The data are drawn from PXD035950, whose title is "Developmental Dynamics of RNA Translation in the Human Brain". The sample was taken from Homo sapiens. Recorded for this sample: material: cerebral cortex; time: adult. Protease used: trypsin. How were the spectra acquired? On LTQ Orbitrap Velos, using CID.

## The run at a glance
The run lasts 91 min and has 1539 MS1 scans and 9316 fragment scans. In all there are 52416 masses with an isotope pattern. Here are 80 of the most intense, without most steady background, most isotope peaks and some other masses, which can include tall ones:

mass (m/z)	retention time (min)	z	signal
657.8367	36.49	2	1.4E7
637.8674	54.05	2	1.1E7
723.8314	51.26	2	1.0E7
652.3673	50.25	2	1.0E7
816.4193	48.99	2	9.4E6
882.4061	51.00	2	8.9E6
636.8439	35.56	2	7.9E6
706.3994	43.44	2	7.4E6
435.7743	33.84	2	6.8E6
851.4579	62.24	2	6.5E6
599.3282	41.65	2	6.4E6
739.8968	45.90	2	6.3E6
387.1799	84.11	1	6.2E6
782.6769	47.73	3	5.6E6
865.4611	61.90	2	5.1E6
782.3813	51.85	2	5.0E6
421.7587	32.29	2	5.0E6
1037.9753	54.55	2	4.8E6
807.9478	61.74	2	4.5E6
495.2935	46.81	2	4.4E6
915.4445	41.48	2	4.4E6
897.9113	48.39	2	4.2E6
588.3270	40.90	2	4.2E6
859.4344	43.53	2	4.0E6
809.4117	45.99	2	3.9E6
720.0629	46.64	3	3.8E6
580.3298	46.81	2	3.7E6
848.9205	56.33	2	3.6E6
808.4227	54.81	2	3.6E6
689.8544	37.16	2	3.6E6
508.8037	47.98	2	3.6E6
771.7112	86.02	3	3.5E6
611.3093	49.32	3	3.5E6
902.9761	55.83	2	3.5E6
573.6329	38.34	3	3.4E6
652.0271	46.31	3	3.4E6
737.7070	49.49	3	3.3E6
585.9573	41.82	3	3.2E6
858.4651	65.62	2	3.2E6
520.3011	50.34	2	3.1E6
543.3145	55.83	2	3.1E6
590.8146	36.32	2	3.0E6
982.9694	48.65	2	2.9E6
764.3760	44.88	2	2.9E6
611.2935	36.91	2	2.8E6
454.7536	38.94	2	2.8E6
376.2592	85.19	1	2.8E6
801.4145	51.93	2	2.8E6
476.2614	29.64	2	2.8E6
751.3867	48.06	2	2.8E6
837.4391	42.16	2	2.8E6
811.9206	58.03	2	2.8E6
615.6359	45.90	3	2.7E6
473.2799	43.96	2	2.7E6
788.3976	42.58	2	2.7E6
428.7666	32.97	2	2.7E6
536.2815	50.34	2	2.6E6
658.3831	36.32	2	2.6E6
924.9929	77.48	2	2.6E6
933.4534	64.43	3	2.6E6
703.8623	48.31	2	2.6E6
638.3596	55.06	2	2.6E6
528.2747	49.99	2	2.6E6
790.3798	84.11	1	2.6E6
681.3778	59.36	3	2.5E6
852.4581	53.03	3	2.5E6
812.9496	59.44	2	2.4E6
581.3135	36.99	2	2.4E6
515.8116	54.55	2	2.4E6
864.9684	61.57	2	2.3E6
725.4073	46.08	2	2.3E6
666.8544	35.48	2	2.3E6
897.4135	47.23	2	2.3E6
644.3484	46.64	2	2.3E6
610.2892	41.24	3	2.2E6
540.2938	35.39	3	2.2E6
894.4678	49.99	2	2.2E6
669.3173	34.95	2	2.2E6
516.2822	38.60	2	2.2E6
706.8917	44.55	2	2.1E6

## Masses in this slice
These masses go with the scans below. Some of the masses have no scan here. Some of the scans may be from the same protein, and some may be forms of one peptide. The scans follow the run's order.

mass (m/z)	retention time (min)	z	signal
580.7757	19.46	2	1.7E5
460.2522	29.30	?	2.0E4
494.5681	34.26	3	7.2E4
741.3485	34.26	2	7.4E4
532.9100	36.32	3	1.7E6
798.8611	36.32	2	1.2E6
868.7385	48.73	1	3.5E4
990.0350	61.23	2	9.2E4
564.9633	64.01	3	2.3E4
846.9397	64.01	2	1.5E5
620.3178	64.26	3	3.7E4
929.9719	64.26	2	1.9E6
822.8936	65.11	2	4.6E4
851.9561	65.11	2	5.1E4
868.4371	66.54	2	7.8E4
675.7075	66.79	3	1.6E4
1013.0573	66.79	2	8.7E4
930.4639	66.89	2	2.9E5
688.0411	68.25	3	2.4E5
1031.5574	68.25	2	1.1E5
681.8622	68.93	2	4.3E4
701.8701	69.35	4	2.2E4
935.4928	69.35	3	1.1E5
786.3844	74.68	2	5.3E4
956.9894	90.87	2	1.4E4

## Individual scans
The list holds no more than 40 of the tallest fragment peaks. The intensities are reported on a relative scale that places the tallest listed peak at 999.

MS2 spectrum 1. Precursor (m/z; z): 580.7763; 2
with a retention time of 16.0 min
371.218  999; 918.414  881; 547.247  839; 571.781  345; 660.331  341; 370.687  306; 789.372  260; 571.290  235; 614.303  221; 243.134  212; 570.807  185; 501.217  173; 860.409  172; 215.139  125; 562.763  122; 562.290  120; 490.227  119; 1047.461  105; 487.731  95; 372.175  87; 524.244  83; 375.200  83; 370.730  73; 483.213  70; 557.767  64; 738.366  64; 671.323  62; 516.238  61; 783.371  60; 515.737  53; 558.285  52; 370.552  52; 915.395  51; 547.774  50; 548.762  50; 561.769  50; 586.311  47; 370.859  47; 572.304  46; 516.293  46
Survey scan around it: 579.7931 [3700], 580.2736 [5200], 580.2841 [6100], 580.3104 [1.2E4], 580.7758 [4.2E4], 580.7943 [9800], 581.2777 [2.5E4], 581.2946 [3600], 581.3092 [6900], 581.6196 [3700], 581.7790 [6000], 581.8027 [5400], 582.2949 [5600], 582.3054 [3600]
Best match: IEEELGDEAR
Estimated confidence: very high
Could also be: nothing close
Annotated peaks: 375.20 = y3, 490.23 = y4, 547.25 = y5, 660.33 = y6, 789.37 = y7, 918.41 = y8, 1047.46 = y9, 243.13 = b2, 372.18 = b3, 501.22 = b4, 614.30 = b5, 671.32 = b6, 915.40 = b8, 483.21 = b4-H2O, 215.14 = a2, 586.31 = a5

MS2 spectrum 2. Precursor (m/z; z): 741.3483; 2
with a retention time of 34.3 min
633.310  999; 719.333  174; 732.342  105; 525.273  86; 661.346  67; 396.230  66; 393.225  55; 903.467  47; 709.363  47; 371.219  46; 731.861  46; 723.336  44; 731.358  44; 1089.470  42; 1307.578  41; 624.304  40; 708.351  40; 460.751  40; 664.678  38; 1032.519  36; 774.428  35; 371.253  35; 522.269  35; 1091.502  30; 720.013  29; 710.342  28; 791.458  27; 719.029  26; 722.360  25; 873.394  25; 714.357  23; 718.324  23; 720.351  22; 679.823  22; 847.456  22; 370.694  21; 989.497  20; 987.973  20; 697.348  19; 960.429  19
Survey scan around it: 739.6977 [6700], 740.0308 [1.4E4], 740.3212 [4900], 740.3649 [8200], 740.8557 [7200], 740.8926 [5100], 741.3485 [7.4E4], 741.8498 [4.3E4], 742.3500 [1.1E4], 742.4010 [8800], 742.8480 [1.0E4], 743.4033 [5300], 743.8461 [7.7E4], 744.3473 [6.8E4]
Best match: TDSEEEIREAFR
Estimated confidence: very high
Could also be: nothing close
Annotated peaks: 393.23 = y3, 522.27 = y4, 791.46 = y6, 396.23 = y6^2+, 460.75 = y7^2+, 525.27 = y8^2+, 633.31 = y10^2+, 960.43 = b8, 1089.47 = b9, 1307.58 = b11, 661.35 = y5-NH3, 774.43 = y6-NH3, 903.47 = y7-NH3, 1032.52 = y8-NH3, 624.30 = y10-H2O^2+, 732.34 = precursor-H2O^2+

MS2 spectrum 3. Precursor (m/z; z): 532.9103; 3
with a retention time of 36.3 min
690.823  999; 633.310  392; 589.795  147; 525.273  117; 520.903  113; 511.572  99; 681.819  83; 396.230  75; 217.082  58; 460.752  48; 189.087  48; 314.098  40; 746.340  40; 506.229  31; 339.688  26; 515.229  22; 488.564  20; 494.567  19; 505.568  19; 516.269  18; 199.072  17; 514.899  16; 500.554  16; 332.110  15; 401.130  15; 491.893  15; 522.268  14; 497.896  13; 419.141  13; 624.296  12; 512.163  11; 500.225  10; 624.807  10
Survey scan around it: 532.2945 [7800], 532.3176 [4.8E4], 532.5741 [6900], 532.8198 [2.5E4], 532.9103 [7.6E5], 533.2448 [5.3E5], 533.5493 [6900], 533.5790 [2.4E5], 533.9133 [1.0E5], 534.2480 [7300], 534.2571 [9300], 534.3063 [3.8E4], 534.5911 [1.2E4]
Compared with scan 2, this peptide measures about 115.03 Da heavier. Recurring here: that scan's y4, y6^2+, y7^2+, y8^2+ and y10^2+.
Best match: DTDSEEEIREAFR
Estimated confidence: very high
Could also be: nothing close
Annotated peaks: 522.27 = y4, 339.69 = y5^2+, 396.23 = y6^2+, 460.75 = y7^2+, 525.27 = y8^2+, 589.80 = y9^2+, 633.31 = y10^2+, 690.82 = y11^2+, 494.57 = y12^3+, 217.08 = b2, 332.11 = b3, 419.14 = b4, 516.27 = y8-H2O^2+, 681.82 = y11-H2O^2+, 199.07 = b2-H2O, 314.10 = b3-H2O, 401.13 = b4-H2O, 189.09 = a2

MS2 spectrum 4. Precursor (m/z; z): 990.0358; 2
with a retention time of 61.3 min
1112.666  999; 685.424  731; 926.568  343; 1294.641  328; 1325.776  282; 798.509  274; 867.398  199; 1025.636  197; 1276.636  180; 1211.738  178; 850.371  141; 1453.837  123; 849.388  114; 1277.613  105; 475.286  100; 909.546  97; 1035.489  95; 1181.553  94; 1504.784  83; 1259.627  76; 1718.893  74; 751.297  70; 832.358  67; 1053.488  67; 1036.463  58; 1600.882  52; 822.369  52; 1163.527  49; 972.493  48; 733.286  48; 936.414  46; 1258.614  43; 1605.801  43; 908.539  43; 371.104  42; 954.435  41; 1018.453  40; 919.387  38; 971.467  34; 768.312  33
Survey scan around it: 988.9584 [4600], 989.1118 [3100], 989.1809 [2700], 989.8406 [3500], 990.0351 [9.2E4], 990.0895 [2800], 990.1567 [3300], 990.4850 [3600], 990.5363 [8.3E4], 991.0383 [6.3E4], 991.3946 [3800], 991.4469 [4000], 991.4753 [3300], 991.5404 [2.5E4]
Best match: YGGTFQNVSVQLPITLNK
Estimated confidence: very high
Could also be: nothing close
Annotated peaks: 475.29 = y4, 685.42 = y6, 798.51 = y7, 926.57 = y8, 1025.64 = y9, 1112.67 = y10, 1211.74 = y11, 1325.78 = y12, 1453.84 = y13, 1600.88 = y14, 867.40 = b8, 954.44 = b9, 1053.49 = b10, 1181.55 = b11, 1294.64 = b12, 1504.78 = b14, 1605.80 = b15, 1718.89 = b16, 909.55 = y8-NH3, 751.30 = b7-NH3, 849.39 = b8-H2O, 850.37 = b8-NH3, 936.41 = b9-H2O, 1035.49 = b10-H2O, 1036.46 = b10-NH3, 1276.64 = b12-H2O, 1277.61 = b12-NH3

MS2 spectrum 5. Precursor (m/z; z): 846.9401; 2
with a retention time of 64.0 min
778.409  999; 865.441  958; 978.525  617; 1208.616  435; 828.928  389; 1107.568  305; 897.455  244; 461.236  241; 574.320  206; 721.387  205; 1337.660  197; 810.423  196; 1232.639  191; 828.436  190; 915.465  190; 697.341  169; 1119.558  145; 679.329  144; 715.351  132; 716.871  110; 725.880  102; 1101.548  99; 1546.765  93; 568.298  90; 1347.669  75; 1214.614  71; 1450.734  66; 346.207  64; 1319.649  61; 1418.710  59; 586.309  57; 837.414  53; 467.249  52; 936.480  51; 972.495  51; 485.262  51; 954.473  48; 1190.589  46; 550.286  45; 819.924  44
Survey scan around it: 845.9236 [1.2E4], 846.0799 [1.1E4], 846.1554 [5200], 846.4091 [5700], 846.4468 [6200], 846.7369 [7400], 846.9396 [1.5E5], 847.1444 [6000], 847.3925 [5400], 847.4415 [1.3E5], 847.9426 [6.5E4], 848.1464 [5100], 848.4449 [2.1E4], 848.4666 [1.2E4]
Best match: ELLQ[+0.9840]TELSGFLDAQK
Estimated confidence: very high
Could also be: nothing close
Annotated peaks: 346.21 = y3, 461.24 = y4, 574.32 = y5, 721.39 = y6, 778.41 = y7, 865.44 = y8, 978.53 = y9, 1107.57 = y10, 1208.62 = y11, 1337.66 = y12, 1450.73 = y13, 725.88 = y13^2+, 485.26 = b4, 586.31 = b5, 715.35 = b6, 828.44 = b7, 915.47 = b8, 972.50 = b9, 1119.56 = b10, 1232.64 = b11, 1347.67 = b12, 1418.71 = b13, 1546.77 = b14, 1319.65 = y12-H2O, 716.87 = y13-H2O^2+, 467.25 = b4-H2O, 568.30 = b5-H2O, 697.34 = b6-H2O, 810.42 = b7-H2O, 897.46 = b8-H2O, 954.47 = b9-H2O, 1101.55 = b10-H2O

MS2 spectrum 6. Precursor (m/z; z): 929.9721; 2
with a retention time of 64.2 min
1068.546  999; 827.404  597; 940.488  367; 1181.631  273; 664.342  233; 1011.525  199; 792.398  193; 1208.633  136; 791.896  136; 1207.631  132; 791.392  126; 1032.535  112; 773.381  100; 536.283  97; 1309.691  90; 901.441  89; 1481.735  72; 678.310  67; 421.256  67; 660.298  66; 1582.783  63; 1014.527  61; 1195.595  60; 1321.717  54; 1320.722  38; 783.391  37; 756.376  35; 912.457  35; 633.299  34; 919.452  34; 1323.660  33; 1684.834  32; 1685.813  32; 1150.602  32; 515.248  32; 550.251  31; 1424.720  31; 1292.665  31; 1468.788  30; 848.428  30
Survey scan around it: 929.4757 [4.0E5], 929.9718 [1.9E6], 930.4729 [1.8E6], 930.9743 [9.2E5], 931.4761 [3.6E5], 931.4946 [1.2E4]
Best match: YITGDQLGALYQDFVR
Estimated confidence: very high
Could also be: nothing close
Annotated peaks: 421.26 = y3, 536.28 = y4, 664.34 = y5, 827.40 = y6, 940.49 = y7, 1011.53 = y8, 1068.55 = y9, 1181.63 = y10, 1309.69 = y11, 1424.72 = y12, 1481.74 = y13, 1582.78 = y14, 791.90 = y14^2+, 550.25 = b5, 678.31 = b6, 791.39 = b7, 919.45 = b9, 1032.54 = b10, 1195.60 = b11, 1323.66 = b12, 1684.83 = b15, 1292.67 = y11-NH3, 783.39 = y14-NH3^2+, 660.30 = b6-H2O, 773.38 = b7-H2O, 901.44 = b9-H2O, 1014.53 = b10-H2O, 792.40 = y14^2+ 13C

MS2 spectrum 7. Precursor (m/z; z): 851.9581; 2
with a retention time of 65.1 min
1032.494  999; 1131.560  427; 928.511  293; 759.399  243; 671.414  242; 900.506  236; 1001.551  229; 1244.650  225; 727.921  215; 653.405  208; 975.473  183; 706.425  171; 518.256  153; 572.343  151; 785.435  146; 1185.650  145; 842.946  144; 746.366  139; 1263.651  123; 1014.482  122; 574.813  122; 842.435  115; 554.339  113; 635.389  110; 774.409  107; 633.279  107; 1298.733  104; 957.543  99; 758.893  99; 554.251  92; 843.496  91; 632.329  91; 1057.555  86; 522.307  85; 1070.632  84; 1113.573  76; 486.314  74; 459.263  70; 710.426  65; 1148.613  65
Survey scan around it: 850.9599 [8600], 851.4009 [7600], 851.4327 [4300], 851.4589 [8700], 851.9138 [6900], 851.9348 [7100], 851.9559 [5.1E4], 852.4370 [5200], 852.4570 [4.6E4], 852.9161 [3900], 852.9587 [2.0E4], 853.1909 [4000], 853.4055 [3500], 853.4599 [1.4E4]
Best match: TPFLLVGTQIDLRDD
Estimated confidence: very high
Could also be: nothing close
Annotated peaks: 518.26 = y4, 633.28 = y5, 746.37 = y6, 975.47 = y8, 1032.49 = y9, 1131.56 = y10, 1244.65 = y11, 459.26 = b4, 572.34 = b5, 671.41 = b6, 957.54 = b9, 1070.63 = b10, 1185.65 = b11, 1298.73 = b12, 727.92 = b13^2+, 785.44 = b14^2+, 1014.48 = y9-H2O, 554.34 = b5-H2O, 653.41 = b6-H2O, 710.43 = b7-H2O, 842.95 = precursor-H2O^2+

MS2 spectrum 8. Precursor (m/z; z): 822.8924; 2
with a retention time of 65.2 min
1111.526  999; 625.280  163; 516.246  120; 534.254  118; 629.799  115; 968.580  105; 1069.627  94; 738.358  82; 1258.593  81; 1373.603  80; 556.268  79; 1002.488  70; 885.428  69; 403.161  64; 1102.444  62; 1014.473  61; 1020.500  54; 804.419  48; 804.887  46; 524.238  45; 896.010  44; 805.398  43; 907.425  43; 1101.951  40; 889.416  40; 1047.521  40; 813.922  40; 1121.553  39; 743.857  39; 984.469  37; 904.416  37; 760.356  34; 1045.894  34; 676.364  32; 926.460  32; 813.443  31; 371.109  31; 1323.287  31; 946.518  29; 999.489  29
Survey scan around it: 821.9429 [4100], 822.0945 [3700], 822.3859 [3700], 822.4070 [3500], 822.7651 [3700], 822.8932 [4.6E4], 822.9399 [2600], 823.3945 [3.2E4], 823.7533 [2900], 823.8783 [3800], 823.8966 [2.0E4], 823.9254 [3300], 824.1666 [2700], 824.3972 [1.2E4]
Best match: GTIDFPEFLTMM[+15.9949]AR
Estimated confidence: low
Could also be: GTIDFPEFLTM[+15.9949]MAR (low)
Annotated peaks (top candidate): 524.24 = y4, 625.28 = y5, 738.36 = y6, 885.43 = y7, 1014.47 = y8, 1111.53 = y9, 556.27 = y9^2+, 1258.59 = y10, 629.80 = y10^2+, 1373.60 = y11, 743.86 = y12^2+, 534.25 = b5, 760.36 = b7, 907.43 = b8, 1020.50 = b9, 1121.55 = b10, 1047.52 = y9-CH4SO, 516.25 = b5-H2O, 889.42 = b8-H2O, 1002.49 = b9-H2O

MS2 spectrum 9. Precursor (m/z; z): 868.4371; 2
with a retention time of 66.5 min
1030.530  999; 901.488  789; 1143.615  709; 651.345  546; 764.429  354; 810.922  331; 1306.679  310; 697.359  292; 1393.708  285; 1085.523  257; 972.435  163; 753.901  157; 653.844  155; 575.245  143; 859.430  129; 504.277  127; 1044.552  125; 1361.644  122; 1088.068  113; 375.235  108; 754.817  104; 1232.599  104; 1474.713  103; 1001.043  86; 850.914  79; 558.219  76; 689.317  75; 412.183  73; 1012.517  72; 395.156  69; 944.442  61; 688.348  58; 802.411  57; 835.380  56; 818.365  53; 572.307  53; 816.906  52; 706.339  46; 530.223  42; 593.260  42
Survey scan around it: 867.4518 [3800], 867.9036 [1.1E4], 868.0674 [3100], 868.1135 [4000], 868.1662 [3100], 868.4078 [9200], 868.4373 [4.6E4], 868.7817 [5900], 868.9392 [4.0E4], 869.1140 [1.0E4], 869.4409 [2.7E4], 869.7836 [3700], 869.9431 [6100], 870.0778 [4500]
Best match: DNLSYIEHIFEISR
Estimated confidence: very high
Could also be: nothing close
Annotated peaks: 375.24 = y3, 504.28 = y4, 651.35 = y5, 764.43 = y6, 901.49 = y7, 1030.53 = y8, 1143.62 = y9, 572.31 = y9^2+, 1306.68 = y10, 653.84 = y10^2+, 1393.71 = y11, 697.36 = y11^2+, 753.90 = y12^2+, 810.92 = y13^2+, 593.26 = b5, 706.34 = b6, 835.38 = b7, 972.44 = b8, 1085.52 = b9, 1232.60 = b10, 1361.64 = b11, 1474.71 = b12, 1012.52 = y8-H2O, 688.35 = y11-H2O^2+, 802.41 = y13-NH3^2+, 412.18 = b4-H2O, 575.25 = b5-H2O, 689.32 = b6-NH3, 944.44 = a8, 859.43 = precursor-H2O^2+

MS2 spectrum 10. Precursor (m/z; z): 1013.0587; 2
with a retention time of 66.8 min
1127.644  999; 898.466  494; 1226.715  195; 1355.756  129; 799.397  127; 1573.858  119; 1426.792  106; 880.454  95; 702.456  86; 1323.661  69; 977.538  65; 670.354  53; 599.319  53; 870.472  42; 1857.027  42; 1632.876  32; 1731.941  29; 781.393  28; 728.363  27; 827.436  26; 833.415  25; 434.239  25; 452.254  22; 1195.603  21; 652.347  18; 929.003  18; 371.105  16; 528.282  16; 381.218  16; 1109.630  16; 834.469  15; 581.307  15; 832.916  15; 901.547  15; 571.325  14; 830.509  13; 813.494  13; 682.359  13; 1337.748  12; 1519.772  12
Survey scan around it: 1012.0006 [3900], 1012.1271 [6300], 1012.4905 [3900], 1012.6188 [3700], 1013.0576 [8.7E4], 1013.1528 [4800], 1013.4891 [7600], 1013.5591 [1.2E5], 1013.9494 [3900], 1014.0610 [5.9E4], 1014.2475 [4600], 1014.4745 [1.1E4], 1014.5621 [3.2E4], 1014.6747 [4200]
Best match: APPSVFAEVPQ[+0.9840]AQPVLVFK
Estimated confidence: high
Could also be: nothing close
Annotated peaks: 702.46 = y6, 830.51 = y7, 901.55 = y8, 1127.64 = y10, 1226.72 = y11, 1355.76 = y12, 1426.79 = y13, 1573.86 = y14, 1857.03 = y17, 929.00 = y17^2+, 977.54 = y18^2+, 452.25 = b5, 599.32 = b6, 670.35 = b7, 799.40 = b8, 898.47 = b9, 1195.60 = b12, 1323.66 = b13, 1519.77 = b15, 1632.88 = b16, 1731.94 = b17, 813.49 = y7-NH3, 1337.75 = y12-H2O, 434.24 = b5-H2O, 581.31 = b6-H2O, 652.35 = b7-H2O, 781.39 = b8-H2O, 880.45 = b9-H2O, 571.33 = a6, 870.47 = a9, 528.28 = int(PPSVF)

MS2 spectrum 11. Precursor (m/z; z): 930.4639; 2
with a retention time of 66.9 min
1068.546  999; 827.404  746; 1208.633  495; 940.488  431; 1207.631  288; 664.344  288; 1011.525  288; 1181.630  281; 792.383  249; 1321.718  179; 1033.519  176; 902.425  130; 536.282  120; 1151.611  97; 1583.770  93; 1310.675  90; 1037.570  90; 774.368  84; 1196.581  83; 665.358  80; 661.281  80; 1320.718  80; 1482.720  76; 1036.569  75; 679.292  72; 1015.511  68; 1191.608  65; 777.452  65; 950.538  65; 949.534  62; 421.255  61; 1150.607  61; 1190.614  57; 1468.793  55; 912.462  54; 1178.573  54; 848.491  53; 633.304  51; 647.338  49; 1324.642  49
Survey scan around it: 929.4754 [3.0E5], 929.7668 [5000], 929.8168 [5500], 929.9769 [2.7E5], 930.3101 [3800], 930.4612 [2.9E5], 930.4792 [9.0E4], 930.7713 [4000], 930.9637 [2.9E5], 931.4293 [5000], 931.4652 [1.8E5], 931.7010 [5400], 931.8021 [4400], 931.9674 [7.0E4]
Relative to scan 6, this peptide measures about 0.98 Da heavier. The peaks in common include scan 6's y3, y4, y5, y6, y7, y8, y9 and y10. Shifted by that mass: that scan's b6 to 679.29, b7 to 792.38, b10 to 1033.52, b11 to 1196.58, b12 to 1324.64.
Best match: YITGDQ[+0.9840]LGALYQDFVR
Estimated confidence: very high
Could also be: nothing close
Annotated peaks: 421.26 = y3, 536.28 = y4, 664.34 = y5, 827.40 = y6, 940.49 = y7, 1011.53 = y8, 1068.55 = y9, 1181.63 = y10, 1310.68 = y11, 1482.72 = y13, 1583.77 = y14, 679.29 = b6, 792.38 = b7, 1033.52 = b10, 1196.58 = b11, 1324.64 = b12, 661.28 = b6-H2O, 774.37 = b7-H2O, 902.43 = b9-H2O, 1015.51 = b10-H2O, 1178.57 = b11-H2O

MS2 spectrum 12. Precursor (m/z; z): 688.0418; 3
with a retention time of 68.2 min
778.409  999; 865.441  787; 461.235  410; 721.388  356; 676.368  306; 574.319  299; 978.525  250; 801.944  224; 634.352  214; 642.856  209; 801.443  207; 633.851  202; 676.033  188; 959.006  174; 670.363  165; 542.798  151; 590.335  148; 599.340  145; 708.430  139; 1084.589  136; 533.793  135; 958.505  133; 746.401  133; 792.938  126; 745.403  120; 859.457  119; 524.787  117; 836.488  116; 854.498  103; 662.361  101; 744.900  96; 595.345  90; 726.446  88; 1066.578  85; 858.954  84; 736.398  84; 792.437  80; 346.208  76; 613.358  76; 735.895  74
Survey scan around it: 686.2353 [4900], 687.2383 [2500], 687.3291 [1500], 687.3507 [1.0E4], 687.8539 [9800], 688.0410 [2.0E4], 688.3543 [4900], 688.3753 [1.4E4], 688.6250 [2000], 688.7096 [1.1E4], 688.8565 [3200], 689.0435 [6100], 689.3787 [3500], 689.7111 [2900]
Relative to scan 5, this peptide measures about 369.24 Da heavier. The peaks in common include scan 5's y3, y4, y5, y6, y7, y8 and y9. Shifted by that mass: that scan's b4 to 854.50 (b7 here), b6 to 1084.59 (b9 here).
Best match: ELKELLQTELSGFLDAQK
Estimated confidence: very high
Could also be: nothing close
Annotated peaks: 346.21 = y3, 461.24 = y4, 574.32 = y5, 721.39 = y6, 778.41 = y7, 865.44 = y8, 978.53 = y9, 613.36 = b5, 726.45 = b6, 854.50 = b7, 1084.59 = b9, 542.80 = b9^2+, 599.34 = b10^2+, 642.86 = b11^2+, 744.90 = b13^2+, 801.44 = b14^2+, 858.95 = b15^2+, 958.51 = b17^2+, 595.35 = b5-H2O, 708.43 = b6-H2O, 836.49 = b7-H2O, 1066.58 = b9-H2O, 533.79 = b9-H2O^2+, 590.34 = b10-H2O^2+, 633.85 = b11-H2O^2+, 662.36 = b12-H2O^2+, 735.90 = b13-H2O^2+, 792.44 = b14-H2O^2+, 634.35 = b11-H2O^2+ 13C, 736.40 = b13-H2O^2+ 13C, 745.40 = b13^2+ 13C, 792.94 = b14-H2O^2+ 13C, 801.94 = b14^2+ 13C, 859.46 = b15^2+ 13C, 959.01 = b17^2+ 13C

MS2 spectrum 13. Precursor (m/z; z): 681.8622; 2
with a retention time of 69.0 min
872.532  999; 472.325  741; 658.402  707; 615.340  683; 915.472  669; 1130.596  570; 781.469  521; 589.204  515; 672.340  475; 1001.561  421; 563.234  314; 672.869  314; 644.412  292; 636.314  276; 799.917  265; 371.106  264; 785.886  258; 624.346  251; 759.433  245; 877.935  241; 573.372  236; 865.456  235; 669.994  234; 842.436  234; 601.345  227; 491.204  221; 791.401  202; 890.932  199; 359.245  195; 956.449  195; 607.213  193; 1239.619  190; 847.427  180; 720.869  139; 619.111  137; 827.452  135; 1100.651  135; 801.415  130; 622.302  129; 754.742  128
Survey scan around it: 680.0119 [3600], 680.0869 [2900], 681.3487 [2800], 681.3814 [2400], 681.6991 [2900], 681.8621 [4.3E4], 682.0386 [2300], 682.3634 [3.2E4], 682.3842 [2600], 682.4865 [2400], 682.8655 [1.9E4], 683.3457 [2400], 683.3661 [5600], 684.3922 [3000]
Best match: IIGFGSALLEEVD
Estimated confidence: moderate
Could also be: nothing close
Annotated peaks: 491.20 = y4, 759.43 = b8, 872.53 = b9, 1001.56 = b10, 1130.60 = b11, 672.87 = precursor-H2O^2+

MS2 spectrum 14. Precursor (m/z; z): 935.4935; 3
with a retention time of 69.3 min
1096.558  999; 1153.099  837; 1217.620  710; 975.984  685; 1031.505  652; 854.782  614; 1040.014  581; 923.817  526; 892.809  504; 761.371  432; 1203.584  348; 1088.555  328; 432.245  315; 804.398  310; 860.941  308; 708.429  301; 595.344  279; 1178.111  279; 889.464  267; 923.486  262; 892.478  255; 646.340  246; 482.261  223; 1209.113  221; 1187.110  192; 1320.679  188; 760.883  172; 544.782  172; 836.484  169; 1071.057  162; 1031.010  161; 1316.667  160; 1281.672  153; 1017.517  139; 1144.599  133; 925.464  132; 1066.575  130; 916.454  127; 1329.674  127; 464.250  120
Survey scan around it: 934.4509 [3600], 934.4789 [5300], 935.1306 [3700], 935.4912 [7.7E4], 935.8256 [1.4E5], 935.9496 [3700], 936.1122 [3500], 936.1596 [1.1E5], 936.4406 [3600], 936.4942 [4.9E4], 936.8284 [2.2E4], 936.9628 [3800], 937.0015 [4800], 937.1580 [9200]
Compared with scan 12, this peptide measures about 742.36 Da heavier. Shifted by that mass, divided by the ion's charge: scan 12's b17^2+ to 1329.67 (b24^2+ here), y3 to 1088.56 (y10 here), y4 to 1203.58 (y11 here), y5 to 1316.67 (y12 here).
Best match: ELKELLQTELSGFLDAQKDVDAVDK
Estimated confidence: very high
Could also be: nothing close
Annotated peaks: 432.25 = y4, 646.34 = y6, 761.37 = y7, 889.46 = y8, 1017.52 = y9, 1088.56 = y10, 544.78 = y10^2+, 1203.58 = y11, 1316.67 = y12, 760.88 = y14^2+, 804.40 = y15^2+, 860.94 = y16^2+, 925.46 = y17^2+, 975.98 = y18^2+, 1040.01 = y19^2+, 1096.56 = y20^2+, 1153.10 = y21^2+, 1217.62 = y22^2+, 1281.67 = y23^2+, 854.78 = y23^3+, 892.48 = y24^3+, 1187.11 = b21^2+, 1329.67 = b24^2+, 916.45 = y17-H2O^2+, 1031.01 = y19-H2O^2+, 1031.51 = y19-NH3^2+, 1209.11 = y22-NH3^2+, 482.26 = b4-H2O, 595.34 = b5-H2O, 708.43 = b6-H2O, 836.48 = b7-H2O, 1066.58 = b9-H2O, 1071.06 = b19-H2O^2+, 1178.11 = b21-H2O^2+, 1320.68 = b24-H2O^2+, 892.81 = y24^3+ 13C

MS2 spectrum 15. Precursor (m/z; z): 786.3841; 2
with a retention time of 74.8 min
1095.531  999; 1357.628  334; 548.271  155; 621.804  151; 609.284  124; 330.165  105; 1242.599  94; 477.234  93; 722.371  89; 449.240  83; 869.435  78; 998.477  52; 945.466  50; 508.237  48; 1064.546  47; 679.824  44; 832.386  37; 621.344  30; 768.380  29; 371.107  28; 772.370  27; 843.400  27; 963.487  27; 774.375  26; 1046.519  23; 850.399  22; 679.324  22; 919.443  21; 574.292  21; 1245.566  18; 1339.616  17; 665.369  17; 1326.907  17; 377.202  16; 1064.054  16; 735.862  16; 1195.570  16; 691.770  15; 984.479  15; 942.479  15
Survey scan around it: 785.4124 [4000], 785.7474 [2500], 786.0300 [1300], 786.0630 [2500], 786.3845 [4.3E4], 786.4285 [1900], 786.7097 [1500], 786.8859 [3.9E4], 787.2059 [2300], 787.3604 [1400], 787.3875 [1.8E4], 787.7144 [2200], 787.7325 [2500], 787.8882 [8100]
Best match: TIDFPEFLTMMAR
Estimated confidence: very high
Could also be: nothing close
Annotated peaks: 508.24 = y4, 609.28 = y5, 722.37 = y6, 869.44 = y7, 998.48 = y8, 1095.53 = y9, 548.27 = y9^2+, 1242.60 = y10, 621.80 = y10^2+, 1357.63 = y11, 679.32 = y11^2+, 735.86 = y12^2+, 330.17 = b3, 477.23 = b4, 574.29 = b5, 850.40 = b7, 963.49 = b8, 1195.57 = b10, 1339.62 = y11-H2O, 832.39 = b7-H2O, 945.47 = b8-H2O, 1046.52 = b9-H2O, 449.24 = a4

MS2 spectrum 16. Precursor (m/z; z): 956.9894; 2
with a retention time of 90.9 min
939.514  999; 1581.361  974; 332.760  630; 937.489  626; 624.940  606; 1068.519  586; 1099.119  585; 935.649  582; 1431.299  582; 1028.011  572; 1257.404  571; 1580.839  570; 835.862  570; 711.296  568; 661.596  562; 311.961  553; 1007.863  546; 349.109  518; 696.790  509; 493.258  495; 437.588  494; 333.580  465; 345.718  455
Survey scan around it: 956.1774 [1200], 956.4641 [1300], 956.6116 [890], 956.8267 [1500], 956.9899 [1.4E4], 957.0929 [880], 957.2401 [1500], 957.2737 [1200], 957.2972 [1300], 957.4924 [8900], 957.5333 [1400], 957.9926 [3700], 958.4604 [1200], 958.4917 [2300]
Best match: unknown

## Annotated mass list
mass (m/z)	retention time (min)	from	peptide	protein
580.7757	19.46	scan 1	IEEELGDEAR	ENO2
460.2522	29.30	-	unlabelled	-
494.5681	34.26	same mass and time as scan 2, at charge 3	TDSEEEIREAFR	CALM1
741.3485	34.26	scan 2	TDSEEEIREAFR	CALM1
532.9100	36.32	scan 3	DTDSEEEIREAFR	CALM1
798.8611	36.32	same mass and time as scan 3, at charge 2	DTDSEEEIREAFR	CALM1
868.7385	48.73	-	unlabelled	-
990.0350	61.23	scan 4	YGGTFQNVSVQLPITLNK	AP2A2
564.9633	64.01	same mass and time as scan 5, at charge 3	ELLQ[+0.9840]TELSGFLDAQK	S100A1
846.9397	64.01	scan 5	ELLQ[+0.9840]TELSGFLDAQK	S100A1
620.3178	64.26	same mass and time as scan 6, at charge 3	YITGDQLGALYQDFVR	ENO2
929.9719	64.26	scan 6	YITGDQLGALYQDFVR	ENO2
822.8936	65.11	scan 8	GTIDFPEFLTMM[+15.9949]AR (site uncertain)	CALM1
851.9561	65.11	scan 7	TPFLLVGTQIDLRDD	CDC42
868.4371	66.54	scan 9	DNLSYIEHIFEISR	PEA15
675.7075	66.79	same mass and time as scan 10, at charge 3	APPSVFAEVPQ[+0.9840]AQPVLVFK	GOT1
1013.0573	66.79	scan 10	APPSVFAEVPQ[+0.9840]AQPVLVFK	GOT1
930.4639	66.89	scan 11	YITGDQ[+0.9840]LGALYQDFVR	ENO2
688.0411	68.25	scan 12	ELKELLQTELSGFLDAQK	S100A1
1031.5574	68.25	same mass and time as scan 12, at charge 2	ELKELLQTELSGFLDAQK	S100A1
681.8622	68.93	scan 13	IIGFGSALLEEVD (uncertain)	AP2A2, if the peptide is right
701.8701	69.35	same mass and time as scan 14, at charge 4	ELKELLQTELSGFLDAQKDVDAVDK	S100A1
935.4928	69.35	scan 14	ELKELLQTELSGFLDAQKDVDAVDK	S100A1
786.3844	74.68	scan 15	TIDFPEFLTMMAR	CALM1
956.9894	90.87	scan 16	unlabelled	-

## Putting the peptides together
- Scans 1, 6 and 11: 2 peptides of Gamma-enolase (ENO2, P09104). These scans cover residues 270-285 and 413-422 of its 434 residues.
- Scans 2, 3, 8 and 15: 4 peptides of Calmodulin-1 (CALM1, P0DP23). These scans cover residues 62-75 and 79-91 of its 149 residues.
- Scans 5, 12 and 14: 3 peptides of Protein S100-A1 (S100A1, P23297). These scans cover residues 33-57 of its 94 residues.